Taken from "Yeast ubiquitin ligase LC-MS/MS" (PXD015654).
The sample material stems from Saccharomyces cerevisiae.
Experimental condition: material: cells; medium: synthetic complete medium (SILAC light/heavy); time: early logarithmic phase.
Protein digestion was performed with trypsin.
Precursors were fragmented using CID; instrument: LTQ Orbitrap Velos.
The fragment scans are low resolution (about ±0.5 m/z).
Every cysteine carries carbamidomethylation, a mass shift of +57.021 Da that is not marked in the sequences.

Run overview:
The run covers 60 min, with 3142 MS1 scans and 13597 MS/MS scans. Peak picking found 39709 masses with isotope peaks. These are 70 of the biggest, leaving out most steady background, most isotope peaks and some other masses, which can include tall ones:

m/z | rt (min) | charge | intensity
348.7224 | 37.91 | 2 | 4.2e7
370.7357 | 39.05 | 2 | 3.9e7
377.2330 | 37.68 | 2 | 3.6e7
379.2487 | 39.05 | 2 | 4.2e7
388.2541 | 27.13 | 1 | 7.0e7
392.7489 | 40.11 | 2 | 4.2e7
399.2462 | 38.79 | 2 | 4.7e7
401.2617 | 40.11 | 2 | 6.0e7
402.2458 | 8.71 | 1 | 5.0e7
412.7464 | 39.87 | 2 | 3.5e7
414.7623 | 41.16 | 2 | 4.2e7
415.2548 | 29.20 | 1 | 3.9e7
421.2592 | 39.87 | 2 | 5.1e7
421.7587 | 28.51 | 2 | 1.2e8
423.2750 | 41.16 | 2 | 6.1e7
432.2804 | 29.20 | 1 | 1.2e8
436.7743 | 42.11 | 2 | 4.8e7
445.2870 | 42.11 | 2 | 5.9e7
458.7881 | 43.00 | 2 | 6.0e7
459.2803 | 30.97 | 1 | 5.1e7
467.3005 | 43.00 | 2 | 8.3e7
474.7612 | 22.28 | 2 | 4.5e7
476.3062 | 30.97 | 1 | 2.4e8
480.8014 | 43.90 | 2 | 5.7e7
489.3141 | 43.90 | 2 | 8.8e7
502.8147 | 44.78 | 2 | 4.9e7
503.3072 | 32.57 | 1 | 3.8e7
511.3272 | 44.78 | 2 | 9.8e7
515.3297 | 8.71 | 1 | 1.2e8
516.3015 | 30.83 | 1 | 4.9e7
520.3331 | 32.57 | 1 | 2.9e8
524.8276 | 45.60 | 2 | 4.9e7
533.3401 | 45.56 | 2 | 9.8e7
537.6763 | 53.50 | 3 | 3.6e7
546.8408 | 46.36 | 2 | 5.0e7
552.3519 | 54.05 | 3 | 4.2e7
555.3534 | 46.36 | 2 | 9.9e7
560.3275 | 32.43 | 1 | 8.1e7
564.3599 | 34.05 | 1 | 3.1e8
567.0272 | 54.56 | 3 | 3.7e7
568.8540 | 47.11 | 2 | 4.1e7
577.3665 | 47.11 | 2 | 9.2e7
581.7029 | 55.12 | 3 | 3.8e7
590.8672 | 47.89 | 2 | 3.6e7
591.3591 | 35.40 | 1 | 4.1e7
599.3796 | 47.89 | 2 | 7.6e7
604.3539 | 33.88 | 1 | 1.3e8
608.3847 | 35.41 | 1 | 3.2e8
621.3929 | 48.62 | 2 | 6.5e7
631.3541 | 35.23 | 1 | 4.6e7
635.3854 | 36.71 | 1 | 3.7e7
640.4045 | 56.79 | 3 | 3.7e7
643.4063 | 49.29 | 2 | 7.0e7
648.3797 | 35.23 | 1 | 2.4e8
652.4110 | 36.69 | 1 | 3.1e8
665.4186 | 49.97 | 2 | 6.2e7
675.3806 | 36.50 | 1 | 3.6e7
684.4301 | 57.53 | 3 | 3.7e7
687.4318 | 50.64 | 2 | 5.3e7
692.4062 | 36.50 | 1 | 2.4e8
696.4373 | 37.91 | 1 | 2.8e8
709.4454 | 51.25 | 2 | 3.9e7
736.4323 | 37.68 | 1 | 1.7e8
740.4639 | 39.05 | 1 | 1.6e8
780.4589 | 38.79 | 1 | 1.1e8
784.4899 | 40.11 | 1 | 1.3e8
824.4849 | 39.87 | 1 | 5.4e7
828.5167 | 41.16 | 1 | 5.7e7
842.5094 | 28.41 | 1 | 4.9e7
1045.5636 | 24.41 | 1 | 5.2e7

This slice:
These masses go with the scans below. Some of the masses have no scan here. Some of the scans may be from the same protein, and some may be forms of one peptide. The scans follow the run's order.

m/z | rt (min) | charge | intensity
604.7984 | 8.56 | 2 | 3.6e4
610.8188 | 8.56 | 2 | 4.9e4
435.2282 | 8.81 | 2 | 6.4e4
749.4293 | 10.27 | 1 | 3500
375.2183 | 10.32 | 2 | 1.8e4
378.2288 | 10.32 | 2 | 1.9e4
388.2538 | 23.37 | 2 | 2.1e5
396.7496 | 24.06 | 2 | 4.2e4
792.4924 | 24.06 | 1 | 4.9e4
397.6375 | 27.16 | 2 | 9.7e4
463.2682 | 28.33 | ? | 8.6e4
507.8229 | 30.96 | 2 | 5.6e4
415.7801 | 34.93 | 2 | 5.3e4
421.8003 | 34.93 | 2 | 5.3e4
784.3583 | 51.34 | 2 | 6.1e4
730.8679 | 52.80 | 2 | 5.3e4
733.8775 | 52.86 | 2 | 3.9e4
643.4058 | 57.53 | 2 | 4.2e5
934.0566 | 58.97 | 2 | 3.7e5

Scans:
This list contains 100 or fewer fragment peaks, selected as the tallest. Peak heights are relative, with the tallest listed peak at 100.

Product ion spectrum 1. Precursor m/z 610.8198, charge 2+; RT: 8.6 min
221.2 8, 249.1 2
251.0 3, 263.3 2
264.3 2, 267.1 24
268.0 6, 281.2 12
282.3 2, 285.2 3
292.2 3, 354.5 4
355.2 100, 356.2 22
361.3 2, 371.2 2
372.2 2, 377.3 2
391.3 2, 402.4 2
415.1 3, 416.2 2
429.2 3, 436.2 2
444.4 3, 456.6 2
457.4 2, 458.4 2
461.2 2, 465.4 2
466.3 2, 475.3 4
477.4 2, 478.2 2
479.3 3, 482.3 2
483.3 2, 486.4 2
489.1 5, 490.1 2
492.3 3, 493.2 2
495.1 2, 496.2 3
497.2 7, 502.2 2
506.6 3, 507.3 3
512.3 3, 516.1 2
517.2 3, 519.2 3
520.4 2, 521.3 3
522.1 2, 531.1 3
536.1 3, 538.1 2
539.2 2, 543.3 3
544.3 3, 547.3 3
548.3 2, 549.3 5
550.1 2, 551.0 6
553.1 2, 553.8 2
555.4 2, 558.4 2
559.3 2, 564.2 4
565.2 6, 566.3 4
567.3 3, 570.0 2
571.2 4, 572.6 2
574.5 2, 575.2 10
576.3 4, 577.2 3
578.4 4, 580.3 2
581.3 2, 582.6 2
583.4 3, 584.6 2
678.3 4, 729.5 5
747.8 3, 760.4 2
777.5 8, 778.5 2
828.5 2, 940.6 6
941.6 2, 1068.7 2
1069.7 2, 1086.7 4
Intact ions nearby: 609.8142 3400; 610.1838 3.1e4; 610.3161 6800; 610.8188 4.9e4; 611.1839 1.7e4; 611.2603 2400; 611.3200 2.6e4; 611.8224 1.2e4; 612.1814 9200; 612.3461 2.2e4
Best hit: K(+6)GANDGEVYQK(+6) (0.99)
Protein: Proteasome subunit alpha type-3 (PRE9, P23638)
Fragment assignments: 281.2 y2 | 444.4 y3 | 475.3 b5-NH3 | 492.3 b5 | 543.3 y4 | 549.3 b6 | 550.1 b6 13C | 678.3 b7 | 729.5 y6 | 760.4 b8-NH3 | 777.5 b8 | 778.5 b8 13C | 1086.7 y10

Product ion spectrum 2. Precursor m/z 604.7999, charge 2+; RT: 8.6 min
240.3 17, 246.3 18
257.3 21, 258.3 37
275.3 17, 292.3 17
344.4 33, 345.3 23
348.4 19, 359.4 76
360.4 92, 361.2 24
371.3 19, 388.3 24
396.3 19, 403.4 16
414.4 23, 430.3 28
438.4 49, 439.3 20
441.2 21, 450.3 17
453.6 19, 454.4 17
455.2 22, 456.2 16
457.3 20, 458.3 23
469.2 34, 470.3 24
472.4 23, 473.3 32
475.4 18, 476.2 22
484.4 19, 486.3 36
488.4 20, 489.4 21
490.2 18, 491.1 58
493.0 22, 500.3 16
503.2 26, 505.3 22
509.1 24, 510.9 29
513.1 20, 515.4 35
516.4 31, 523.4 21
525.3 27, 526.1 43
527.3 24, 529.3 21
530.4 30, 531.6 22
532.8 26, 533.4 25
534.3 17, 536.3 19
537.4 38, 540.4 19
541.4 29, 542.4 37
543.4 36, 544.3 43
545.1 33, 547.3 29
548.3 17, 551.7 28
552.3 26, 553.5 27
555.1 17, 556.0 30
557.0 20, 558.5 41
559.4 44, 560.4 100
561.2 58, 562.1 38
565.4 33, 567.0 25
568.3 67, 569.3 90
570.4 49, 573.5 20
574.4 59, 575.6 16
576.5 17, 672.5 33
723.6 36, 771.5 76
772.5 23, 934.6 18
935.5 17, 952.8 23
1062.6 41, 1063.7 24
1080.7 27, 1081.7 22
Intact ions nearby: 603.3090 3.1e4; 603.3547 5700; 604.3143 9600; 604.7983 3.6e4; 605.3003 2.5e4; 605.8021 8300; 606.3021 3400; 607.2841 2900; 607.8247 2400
Best hit: KGANDGEVYQK (0.99)
Protein: Proteasome subunit alpha type-3 (PRE9, P23638)
Fragment assignments: 240.3 b3-NH3 | 257.3 b3 | 275.3 y2 | 371.3 b4 | 438.4 y3 | 439.3 y3 13C | 486.3 b5 | 537.4 y4 | 672.5 b7 | 723.6 y6 | 771.5 b8 | 772.5 b8 13C | 934.6 b9 | 1062.6 b10 | 1063.7 b10 13C | 1080.7 y10 | 1081.7 y10 13C

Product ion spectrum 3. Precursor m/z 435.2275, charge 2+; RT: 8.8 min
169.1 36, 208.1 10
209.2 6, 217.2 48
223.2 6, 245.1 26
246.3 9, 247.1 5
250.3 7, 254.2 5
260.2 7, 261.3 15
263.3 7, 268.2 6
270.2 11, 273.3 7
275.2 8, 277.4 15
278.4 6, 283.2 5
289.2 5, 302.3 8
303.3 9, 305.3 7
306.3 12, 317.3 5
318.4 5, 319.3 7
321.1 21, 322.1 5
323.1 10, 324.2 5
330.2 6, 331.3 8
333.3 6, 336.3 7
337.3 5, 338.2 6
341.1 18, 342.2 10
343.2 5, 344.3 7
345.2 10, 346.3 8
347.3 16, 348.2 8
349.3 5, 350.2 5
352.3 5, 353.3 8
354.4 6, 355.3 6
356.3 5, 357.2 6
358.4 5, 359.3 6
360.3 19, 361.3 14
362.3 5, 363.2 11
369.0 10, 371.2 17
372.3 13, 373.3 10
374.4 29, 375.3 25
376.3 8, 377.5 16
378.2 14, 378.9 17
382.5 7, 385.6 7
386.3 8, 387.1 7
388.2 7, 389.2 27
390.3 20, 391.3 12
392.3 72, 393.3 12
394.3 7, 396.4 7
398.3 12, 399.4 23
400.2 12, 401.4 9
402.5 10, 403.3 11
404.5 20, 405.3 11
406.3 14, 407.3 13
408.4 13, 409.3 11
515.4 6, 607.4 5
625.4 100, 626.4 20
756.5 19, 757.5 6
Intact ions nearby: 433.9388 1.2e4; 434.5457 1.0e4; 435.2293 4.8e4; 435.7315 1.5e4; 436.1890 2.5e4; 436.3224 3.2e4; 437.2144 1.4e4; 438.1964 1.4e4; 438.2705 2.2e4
Best hit: IMDTAGQK(+6) (0.95)
Protein: 6-phosphogluconate dehydrogenase, decarboxylating 1 (GND1, P38720) (or a close relative)
Fragment assignments: 217.2 a2 | 245.1 b2 | 263.3 y2-H2O | 338.2 y3 | 360.3 b3 | 378.9 y7 2+ | 392.3 y4-NH3 | 393.3 y4-NH3 13C | 607.4 y6-H2O | 625.4 y6 | 626.4 y6 13C | 756.5 y7 | 757.5 y7 13C

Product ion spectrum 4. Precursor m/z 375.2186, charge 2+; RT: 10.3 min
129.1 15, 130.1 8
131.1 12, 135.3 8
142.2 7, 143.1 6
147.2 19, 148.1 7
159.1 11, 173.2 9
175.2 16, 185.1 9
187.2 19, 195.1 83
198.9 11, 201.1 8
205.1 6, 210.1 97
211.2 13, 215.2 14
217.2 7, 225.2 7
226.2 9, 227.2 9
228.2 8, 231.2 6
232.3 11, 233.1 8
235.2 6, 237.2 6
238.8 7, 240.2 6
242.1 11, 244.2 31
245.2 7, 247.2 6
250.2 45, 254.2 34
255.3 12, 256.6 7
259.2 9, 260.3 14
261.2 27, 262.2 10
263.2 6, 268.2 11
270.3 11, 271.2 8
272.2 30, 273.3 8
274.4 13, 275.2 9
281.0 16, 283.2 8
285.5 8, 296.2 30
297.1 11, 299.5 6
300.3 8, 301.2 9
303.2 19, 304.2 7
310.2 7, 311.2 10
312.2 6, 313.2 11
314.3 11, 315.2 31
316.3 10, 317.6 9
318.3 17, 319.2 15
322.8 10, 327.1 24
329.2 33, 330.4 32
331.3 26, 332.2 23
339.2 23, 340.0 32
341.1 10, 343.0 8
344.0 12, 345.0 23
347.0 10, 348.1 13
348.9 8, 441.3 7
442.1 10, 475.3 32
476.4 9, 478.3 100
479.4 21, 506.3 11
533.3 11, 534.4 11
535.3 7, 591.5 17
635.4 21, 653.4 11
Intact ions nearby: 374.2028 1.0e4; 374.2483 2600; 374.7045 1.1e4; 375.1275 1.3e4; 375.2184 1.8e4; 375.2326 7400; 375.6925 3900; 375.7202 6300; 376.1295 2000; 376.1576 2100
Best hit: ASLPHPK (0.90)
Protein: Large ribosomal subunit protein eL32 (RPL32, P38061)
Fragment assignments: 129.1 y1-H2O | 131.1 a2 | 147.2 y1 | 159.1 b2 | 226.2 y2-H2O | 227.2 y2-NH3 | 244.2 y2 or a3 | 254.2 b3-H2O | 272.2 b3 | 340.0 y6 2+ | 478.3 y4 | 479.4 y4 13C | 506.3 b5

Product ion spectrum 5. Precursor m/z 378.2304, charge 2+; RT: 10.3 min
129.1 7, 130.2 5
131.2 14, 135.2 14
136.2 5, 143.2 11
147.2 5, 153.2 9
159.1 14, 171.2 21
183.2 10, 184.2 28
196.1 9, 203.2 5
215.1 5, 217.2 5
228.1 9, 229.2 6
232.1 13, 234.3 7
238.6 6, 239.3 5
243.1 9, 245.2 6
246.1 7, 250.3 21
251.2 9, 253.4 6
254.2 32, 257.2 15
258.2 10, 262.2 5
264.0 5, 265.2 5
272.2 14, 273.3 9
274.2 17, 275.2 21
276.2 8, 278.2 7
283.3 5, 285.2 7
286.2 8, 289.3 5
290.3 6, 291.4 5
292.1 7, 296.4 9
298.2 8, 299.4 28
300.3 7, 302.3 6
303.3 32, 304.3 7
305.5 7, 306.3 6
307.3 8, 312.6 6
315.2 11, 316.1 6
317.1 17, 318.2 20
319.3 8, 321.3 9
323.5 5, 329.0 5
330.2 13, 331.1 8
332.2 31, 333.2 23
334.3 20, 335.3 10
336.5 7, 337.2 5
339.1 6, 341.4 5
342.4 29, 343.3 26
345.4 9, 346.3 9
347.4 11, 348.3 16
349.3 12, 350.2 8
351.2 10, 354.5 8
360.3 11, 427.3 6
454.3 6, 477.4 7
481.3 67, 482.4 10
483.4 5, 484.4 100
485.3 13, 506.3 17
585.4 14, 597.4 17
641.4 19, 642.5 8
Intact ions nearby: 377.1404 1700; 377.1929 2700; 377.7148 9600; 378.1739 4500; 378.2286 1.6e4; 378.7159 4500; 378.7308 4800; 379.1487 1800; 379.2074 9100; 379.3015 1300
Compared with scan 4, this peptide measures about 6.02 Da heavier. The peaks in common include that scan's b2, b3 and b5. Moved by the same mass: scan 4's y1 to 153.2, y4 to 484.4.
Best hit: ASLPHPK(+6) (0.90)
Protein: Large ribosomal subunit protein eL32 (RPL32, P38061)
Fragment assignments: 131.2 a2 | 135.2 y1-H2O | 153.2 y1 | 159.1 b2 | 250.3 y2 | 254.2 b3-H2O | 272.2 b3 | 299.4 y5 2+ | 351.2 b4-H2O | 484.4 y4 | 485.3 y4 13C | 506.3 b5 | 597.4 y5

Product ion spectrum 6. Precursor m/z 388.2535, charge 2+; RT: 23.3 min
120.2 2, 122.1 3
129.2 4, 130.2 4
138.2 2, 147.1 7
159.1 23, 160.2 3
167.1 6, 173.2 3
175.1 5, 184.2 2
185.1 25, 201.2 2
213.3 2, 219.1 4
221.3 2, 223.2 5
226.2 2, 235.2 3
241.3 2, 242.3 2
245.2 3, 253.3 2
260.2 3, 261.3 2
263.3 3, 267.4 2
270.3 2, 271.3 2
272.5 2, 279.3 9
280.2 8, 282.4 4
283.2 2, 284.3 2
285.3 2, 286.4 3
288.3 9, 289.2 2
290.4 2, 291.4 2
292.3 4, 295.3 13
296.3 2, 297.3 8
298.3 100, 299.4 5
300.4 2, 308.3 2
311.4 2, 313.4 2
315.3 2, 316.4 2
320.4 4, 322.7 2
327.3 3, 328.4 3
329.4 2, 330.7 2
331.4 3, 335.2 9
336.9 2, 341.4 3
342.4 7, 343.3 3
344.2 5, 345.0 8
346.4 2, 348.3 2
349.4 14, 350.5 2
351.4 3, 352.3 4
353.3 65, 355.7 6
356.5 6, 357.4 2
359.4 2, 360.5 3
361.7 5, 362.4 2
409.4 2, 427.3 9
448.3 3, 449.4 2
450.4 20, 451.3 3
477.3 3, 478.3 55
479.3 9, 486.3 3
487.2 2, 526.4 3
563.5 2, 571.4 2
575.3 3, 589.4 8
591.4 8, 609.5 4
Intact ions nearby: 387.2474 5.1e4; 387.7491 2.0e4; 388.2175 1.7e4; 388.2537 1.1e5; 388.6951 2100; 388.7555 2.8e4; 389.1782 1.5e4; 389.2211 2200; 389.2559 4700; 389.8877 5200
Best hit: IALPVEK(+6) (0.75)
Protein: Carboxypeptidase S (CPS1, P27614), if the peptide is right
Fragment assignments: 185.1 b2 | 298.3 b3 | 478.3 y4 | 479.3 y4 13C | 591.4 y5

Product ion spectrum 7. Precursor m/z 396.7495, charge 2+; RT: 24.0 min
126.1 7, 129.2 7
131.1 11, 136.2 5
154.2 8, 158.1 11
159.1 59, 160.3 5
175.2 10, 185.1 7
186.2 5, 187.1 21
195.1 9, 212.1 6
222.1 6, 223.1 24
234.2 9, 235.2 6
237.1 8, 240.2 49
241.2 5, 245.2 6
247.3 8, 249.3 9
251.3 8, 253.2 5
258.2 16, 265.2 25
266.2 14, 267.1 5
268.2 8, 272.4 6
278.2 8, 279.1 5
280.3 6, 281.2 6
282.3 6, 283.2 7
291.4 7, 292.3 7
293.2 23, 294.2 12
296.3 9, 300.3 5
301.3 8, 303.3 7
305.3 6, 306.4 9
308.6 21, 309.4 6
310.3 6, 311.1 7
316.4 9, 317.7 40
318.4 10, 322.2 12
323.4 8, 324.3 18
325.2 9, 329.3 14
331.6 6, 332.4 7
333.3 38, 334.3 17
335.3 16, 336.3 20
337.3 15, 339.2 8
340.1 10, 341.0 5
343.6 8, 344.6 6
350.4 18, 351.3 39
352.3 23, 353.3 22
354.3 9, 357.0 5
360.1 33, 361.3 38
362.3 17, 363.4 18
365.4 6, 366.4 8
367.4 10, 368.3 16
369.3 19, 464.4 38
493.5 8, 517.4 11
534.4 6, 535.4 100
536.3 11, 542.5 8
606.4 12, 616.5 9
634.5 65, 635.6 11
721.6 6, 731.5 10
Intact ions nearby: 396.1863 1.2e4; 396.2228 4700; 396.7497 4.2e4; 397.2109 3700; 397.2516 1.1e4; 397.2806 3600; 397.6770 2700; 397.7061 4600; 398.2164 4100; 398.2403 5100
Best hit: ASVATPLK(+6) (0.99)
Protein: Actin-related protein 2 (ARP2, P32381)
Fragment assignments: 131.1 a2 | 136.2 y1-NH3 | 159.1 b2 | 240.2 b3-H2O | 258.2 b3 | 317.7 y6 2+ | 329.3 b4 | 361.3 y7 2+ | 363.4 y3 | 464.4 y4 | 535.4 y5 | 536.3 y5 13C | 634.5 y6 | 635.6 y6 13C | 721.6 y7

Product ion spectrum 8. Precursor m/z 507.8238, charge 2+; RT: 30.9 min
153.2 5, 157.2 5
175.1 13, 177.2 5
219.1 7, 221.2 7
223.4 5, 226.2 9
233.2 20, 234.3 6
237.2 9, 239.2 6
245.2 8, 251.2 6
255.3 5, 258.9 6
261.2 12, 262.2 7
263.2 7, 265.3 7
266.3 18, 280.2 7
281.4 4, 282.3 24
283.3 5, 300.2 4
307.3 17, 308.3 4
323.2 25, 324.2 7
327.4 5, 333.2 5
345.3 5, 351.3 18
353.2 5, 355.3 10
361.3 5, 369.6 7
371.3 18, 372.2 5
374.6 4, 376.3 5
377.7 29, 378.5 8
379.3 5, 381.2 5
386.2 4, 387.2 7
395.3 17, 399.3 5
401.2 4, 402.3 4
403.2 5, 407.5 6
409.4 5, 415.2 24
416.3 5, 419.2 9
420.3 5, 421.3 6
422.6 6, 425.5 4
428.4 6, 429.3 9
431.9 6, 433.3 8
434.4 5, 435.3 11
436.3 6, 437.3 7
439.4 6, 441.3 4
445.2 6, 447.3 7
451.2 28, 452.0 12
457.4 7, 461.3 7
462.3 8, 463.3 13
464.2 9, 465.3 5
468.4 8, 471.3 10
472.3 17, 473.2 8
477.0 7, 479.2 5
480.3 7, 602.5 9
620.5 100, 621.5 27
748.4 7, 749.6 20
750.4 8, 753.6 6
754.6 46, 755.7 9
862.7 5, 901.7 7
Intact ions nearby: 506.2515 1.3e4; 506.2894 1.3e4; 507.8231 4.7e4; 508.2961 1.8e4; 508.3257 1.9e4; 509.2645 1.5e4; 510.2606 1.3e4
Best hit: IFK(+6)PQEIK(+6) (0.99)
Protein: Proteasome subunit alpha type-3 (PRE9, P23638)
Fragment assignments: 153.2 y1 | 233.2 a2 | 261.2 b2 | 266.3 y2 | 395.3 y3 or b3 | 602.5 b5-H2O | 620.5 y5 | 621.5 y5 13C | 749.6 b6 | 750.4 b6 13C | 754.6 y6 | 755.7 y6 13C

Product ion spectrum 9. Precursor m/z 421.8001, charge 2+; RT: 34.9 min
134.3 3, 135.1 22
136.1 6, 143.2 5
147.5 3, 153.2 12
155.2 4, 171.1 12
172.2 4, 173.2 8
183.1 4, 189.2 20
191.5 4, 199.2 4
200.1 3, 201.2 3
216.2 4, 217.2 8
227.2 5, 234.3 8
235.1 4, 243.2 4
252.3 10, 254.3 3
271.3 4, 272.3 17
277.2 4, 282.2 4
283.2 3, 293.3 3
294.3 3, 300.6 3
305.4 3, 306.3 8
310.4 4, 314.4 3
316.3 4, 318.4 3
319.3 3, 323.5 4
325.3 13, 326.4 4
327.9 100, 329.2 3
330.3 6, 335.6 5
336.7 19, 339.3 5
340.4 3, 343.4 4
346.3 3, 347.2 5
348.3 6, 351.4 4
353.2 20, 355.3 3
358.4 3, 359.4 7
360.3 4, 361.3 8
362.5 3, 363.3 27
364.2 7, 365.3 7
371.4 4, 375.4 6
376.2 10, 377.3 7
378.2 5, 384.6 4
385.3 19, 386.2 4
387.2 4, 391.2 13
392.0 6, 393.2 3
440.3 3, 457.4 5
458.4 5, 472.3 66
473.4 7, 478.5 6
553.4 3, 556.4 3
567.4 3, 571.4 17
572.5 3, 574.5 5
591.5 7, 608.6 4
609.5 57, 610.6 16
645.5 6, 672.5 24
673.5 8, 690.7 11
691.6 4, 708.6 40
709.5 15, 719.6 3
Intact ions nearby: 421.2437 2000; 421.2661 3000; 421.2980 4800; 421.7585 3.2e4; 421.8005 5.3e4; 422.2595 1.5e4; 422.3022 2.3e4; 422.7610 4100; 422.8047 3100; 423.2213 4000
Best hit: K(+6)VMLLVK(+6) (0.99)
Protein: 6-phosphogluconate dehydrogenase, decarboxylating 1 (GND1, P38720)
Fragment assignments: 135.1 y1-H2O | 153.2 y1 | 252.3 y2 | 574.5 b5-NH3 | 609.5 y5 | 610.6 y5 13C | 672.5 b6-H2O | 673.5 b6-H2O 13C | 708.6 y6 | 709.5 y6 13C

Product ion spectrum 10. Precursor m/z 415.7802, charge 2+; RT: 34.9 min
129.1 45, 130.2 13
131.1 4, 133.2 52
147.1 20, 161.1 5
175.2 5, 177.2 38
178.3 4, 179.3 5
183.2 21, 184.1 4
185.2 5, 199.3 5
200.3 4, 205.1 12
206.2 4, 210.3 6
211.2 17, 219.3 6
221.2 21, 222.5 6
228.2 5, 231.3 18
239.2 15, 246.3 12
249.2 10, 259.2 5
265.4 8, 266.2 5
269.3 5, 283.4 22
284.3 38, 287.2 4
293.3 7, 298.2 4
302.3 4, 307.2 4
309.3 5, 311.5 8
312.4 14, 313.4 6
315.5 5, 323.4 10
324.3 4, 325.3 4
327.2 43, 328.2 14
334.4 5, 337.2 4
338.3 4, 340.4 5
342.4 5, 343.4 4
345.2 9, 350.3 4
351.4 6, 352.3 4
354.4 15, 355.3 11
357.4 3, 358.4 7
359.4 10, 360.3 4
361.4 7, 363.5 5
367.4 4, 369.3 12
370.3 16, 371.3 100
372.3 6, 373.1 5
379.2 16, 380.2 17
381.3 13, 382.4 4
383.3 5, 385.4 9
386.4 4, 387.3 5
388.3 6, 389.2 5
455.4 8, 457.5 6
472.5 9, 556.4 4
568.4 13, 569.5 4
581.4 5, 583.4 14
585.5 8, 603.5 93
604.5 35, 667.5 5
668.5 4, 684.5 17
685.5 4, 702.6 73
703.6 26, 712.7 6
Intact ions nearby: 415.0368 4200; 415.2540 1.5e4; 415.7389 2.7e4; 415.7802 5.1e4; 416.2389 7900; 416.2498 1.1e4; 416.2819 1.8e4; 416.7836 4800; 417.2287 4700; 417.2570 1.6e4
Best hit: KVMLLVK (0.90)
Protein: 6-phosphogluconate dehydrogenase, decarboxylating 1 (GND1, P38720)
Fragment assignments: 129.1 y1-H2O | 147.1 y1 | 210.3 b2-H2O | 211.2 b2-NH3 | 246.3 y2 | 359.4 y3 or b3 | 472.5 y4 or b4 | 568.4 b5-NH3 | 569.5 b5-NH3 13C | 585.5 b5 | 603.5 y5 | 604.5 y5 13C | 667.5 b6-NH3 | 684.5 b6 | 702.6 y6 | 703.6 y6 13C

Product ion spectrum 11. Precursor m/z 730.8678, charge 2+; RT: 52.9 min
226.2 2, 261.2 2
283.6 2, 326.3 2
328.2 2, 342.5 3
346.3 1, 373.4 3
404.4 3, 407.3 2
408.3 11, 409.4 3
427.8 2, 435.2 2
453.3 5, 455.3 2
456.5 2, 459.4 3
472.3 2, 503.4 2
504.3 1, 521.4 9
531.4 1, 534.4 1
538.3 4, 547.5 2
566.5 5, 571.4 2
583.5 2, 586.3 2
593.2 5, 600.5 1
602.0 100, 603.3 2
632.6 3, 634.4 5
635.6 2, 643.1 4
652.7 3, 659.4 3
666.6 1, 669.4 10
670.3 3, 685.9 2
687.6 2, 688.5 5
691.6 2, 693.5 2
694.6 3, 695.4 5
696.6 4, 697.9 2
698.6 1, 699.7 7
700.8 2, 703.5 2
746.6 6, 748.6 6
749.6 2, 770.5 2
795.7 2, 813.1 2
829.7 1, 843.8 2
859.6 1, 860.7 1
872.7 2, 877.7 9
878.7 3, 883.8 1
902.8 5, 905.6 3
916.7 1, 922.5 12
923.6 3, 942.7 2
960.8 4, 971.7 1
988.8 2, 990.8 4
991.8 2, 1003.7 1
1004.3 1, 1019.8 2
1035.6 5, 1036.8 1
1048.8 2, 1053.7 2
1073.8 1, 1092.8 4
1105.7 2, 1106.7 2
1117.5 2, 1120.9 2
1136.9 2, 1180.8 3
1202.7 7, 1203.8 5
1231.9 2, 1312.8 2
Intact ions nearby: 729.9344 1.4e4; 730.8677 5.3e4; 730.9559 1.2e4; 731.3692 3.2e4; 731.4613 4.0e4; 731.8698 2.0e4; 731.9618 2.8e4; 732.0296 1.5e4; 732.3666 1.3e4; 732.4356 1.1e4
Best hit: EEPDLENLLFNK (0.99)
Protein: 6-phosphogluconate dehydrogenase, decarboxylating 1 (GND1, P38720)
Fragment assignments: 261.2 y2 | 408.3 y3 | 409.4 y3 13C | 453.3 b4-H2O | 503.4 y4-H2O | 521.4 y4 | 602.0 y10 2+ | 634.4 y5 | 695.4 b6-H2O | 748.6 y6 | 749.6 y6 13C | 877.7 y7 | 878.7 y7 13C | 922.5 b8-H2O | 990.8 y8 | 991.8 y8 13C | 1035.6 b9-H2O | 1202.7 y10 | 1203.8 y10 13C

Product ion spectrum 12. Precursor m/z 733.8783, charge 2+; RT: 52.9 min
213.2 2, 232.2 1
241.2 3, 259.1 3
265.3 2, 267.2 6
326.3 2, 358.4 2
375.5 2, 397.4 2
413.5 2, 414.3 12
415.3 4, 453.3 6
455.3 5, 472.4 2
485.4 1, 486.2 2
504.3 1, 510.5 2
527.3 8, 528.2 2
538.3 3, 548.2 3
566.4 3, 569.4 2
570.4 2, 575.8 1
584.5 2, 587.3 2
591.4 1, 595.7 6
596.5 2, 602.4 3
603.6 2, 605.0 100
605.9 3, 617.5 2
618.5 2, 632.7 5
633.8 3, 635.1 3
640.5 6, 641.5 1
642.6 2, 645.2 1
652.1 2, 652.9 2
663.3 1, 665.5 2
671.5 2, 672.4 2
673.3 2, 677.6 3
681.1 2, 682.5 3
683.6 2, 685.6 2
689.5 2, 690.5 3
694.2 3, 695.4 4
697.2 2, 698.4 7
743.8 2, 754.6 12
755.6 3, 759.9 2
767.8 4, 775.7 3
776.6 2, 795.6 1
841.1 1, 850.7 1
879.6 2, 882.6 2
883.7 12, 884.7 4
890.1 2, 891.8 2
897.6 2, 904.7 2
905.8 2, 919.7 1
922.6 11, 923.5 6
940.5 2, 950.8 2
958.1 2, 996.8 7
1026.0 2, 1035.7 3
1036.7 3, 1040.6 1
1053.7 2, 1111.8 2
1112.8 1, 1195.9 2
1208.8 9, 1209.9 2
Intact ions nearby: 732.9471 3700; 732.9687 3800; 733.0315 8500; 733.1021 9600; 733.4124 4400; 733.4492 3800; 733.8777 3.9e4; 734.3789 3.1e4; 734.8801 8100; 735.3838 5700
Against scan 11, the neutral mass is about 6.02 Da heavier. Moved by the same mass: scan 11's y2 to 267.2, y3 to 414.3, y4 to 527.3, y5 to 640.5, y6 to 754.6.
Best hit: EEPDLENLLFNK(+6) (0.99)
Protein: 6-phosphogluconate dehydrogenase, decarboxylating 1 (GND1, P38720)
Fragment assignments: 241.2 b2-H2O | 259.1 b2 | 267.2 y2 | 397.4 y3-NH3 | 414.3 y3 | 415.3 y3 13C | 453.3 b4-H2O | 527.3 y4 | 528.2 y4 13C | 566.4 b5-H2O | 605.0 y10 2+ | 640.5 y5 | 641.5 y5 13C | 695.4 b6-H2O | 754.6 y6 | 755.6 y6 13C | 883.7 y7 | 884.7 y7 13C | 922.6 b8-H2O | 940.5 b8 | 996.8 y8 | 1035.7 b9-H2O | 1053.7 b9 | 1208.8 y10 | 1209.9 y10 13C

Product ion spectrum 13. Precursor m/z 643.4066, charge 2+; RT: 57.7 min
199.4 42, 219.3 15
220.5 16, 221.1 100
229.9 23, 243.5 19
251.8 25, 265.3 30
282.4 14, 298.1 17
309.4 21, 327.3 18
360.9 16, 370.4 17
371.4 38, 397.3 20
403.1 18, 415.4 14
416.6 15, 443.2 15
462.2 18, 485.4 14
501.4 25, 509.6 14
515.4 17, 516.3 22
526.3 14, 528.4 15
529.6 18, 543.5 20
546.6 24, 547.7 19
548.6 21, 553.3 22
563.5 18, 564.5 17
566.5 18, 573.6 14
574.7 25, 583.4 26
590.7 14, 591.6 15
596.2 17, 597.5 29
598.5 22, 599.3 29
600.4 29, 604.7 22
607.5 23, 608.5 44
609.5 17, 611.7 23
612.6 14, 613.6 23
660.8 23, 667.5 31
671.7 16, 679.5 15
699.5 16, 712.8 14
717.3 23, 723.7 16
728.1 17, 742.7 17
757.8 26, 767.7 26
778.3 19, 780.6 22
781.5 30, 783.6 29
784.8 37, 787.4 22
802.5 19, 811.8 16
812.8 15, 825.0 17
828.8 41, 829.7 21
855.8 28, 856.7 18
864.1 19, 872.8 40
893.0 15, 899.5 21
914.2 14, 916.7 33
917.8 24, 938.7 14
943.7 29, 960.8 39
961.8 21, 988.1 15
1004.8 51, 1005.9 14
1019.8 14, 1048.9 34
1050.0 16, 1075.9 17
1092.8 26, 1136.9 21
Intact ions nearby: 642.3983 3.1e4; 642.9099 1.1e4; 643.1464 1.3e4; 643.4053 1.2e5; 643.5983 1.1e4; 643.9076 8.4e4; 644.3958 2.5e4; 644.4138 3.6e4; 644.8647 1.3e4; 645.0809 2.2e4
Best hit: none found

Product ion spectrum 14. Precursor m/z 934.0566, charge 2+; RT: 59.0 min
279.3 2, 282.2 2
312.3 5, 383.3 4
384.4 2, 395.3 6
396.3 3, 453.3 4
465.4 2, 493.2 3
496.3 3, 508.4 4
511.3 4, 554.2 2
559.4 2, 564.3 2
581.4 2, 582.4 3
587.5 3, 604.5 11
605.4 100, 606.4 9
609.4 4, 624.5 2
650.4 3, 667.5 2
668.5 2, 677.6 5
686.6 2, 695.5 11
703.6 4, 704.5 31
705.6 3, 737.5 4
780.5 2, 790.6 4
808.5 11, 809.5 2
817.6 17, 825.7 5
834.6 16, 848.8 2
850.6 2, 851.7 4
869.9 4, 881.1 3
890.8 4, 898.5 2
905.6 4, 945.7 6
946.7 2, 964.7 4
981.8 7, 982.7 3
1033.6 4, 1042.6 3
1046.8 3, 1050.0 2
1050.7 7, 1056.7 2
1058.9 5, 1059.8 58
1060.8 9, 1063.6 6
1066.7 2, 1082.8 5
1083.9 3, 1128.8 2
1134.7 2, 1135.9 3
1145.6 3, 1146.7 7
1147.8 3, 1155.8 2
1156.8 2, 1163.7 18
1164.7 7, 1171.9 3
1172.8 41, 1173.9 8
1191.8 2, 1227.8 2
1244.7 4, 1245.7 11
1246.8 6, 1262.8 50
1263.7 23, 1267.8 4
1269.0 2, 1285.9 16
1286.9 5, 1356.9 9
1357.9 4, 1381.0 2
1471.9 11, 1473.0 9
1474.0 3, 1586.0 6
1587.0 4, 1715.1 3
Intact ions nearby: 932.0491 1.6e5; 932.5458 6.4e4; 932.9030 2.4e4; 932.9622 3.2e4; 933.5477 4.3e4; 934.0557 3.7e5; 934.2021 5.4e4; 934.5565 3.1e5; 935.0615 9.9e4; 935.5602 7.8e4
Best hit: AGAPVDALINQIVPLLEK(+6) (0.99)
Protein: 6-phosphogluconate dehydrogenase, decarboxylating 1 (GND1, P38720)
Fragment assignments: 282.2 y2 | 395.3 y3 | 396.3 b5 | 493.2 b6-H2O | 508.4 y4 | 511.3 b6 | 564.3 b7-H2O | 582.4 b7 | 587.5 y5-H2O | 605.4 y5 | 606.4 y5 13C | 667.5 a8 | 677.6 b8-H2O | 695.5 b8 | 704.5 y6 | 705.6 y6 13C | 808.5 b9 | 809.5 b9 13C | 817.6 y7 | 834.6 y15 2+ | 945.7 y8 | 946.7 y8 13C | 1033.6 b11-NH3 | 1042.6 y9-NH3 | 1050.7 b11 | 1059.8 y9 | 1060.8 y9 13C | 1146.7 b12-NH3 | 1147.8 b12-NH3 13C | 1155.8 y10-NH3 | 1163.7 b12 | 1164.7 b12 13C | 1172.8 y10 | 1173.9 y10 13C | 1244.7 b13-H2O | 1245.7 b13-NH3 | 1246.8 b13-NH3 13C | 1262.8 b13 | 1263.7 b13 13C | 1267.8 y11-H2O | 1269.0 y11-H2O 13C | 1285.9 y11 | 1286.9 y11 13C | 1356.9 y12 | 1357.9 y12 13C | 1471.9 y13 | 1586.0 b16 | 1587.0 b16 13C | 1715.1 b17

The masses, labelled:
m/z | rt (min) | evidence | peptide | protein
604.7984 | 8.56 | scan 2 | KGANDGEVYQK | PRE9
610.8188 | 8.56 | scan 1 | K(+6)GANDGEVYQK(+6) | PRE9
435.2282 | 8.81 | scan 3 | IMDTAGQK(+6) | GND1 (or a close relative)
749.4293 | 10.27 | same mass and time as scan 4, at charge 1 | ASLPHPK | RPL32
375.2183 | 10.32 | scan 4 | ASLPHPK | RPL32
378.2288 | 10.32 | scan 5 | ASLPHPK(+6) | RPL32
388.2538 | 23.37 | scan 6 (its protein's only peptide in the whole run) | IALPVEK(+6) (uncertain) | CPS1, if the peptide is right (rests on one peptide)
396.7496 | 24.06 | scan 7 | ASVATPLK(+6) | ARP2
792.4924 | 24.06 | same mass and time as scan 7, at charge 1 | ASVATPLK(+6) | ARP2
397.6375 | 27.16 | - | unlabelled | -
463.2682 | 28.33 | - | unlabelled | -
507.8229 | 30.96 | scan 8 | IFK(+6)PQEIK(+6) | PRE9
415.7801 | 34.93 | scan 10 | KVMLLVK | GND1
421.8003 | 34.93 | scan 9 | K(+6)VMLLVK(+6) | GND1
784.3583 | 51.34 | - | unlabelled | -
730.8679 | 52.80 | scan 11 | EEPDLENLLFNK | GND1
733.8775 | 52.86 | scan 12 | EEPDLENLLFNK(+6) | GND1
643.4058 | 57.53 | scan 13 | unlabelled | -
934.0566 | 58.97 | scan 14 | AGAPVDALINQIVPLLEK(+6) | GND1

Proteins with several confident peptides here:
- Scans 1, 2 and 8: 2 peptides of Proteasome subunit alpha type-3 (PRE9, P23638). These scans cover residues 218-236 of its 258 residues.
- Scans 3, 9, 10, 11, 12 and 14: 4 peptides of 6-phosphogluconate dehydrogenase, decarboxylating 1 (GND1, P38720). These scans cover residues 69-93, 252-259 and 381-392 of its 489 residues. 1 of the peptides could also come from a close relative.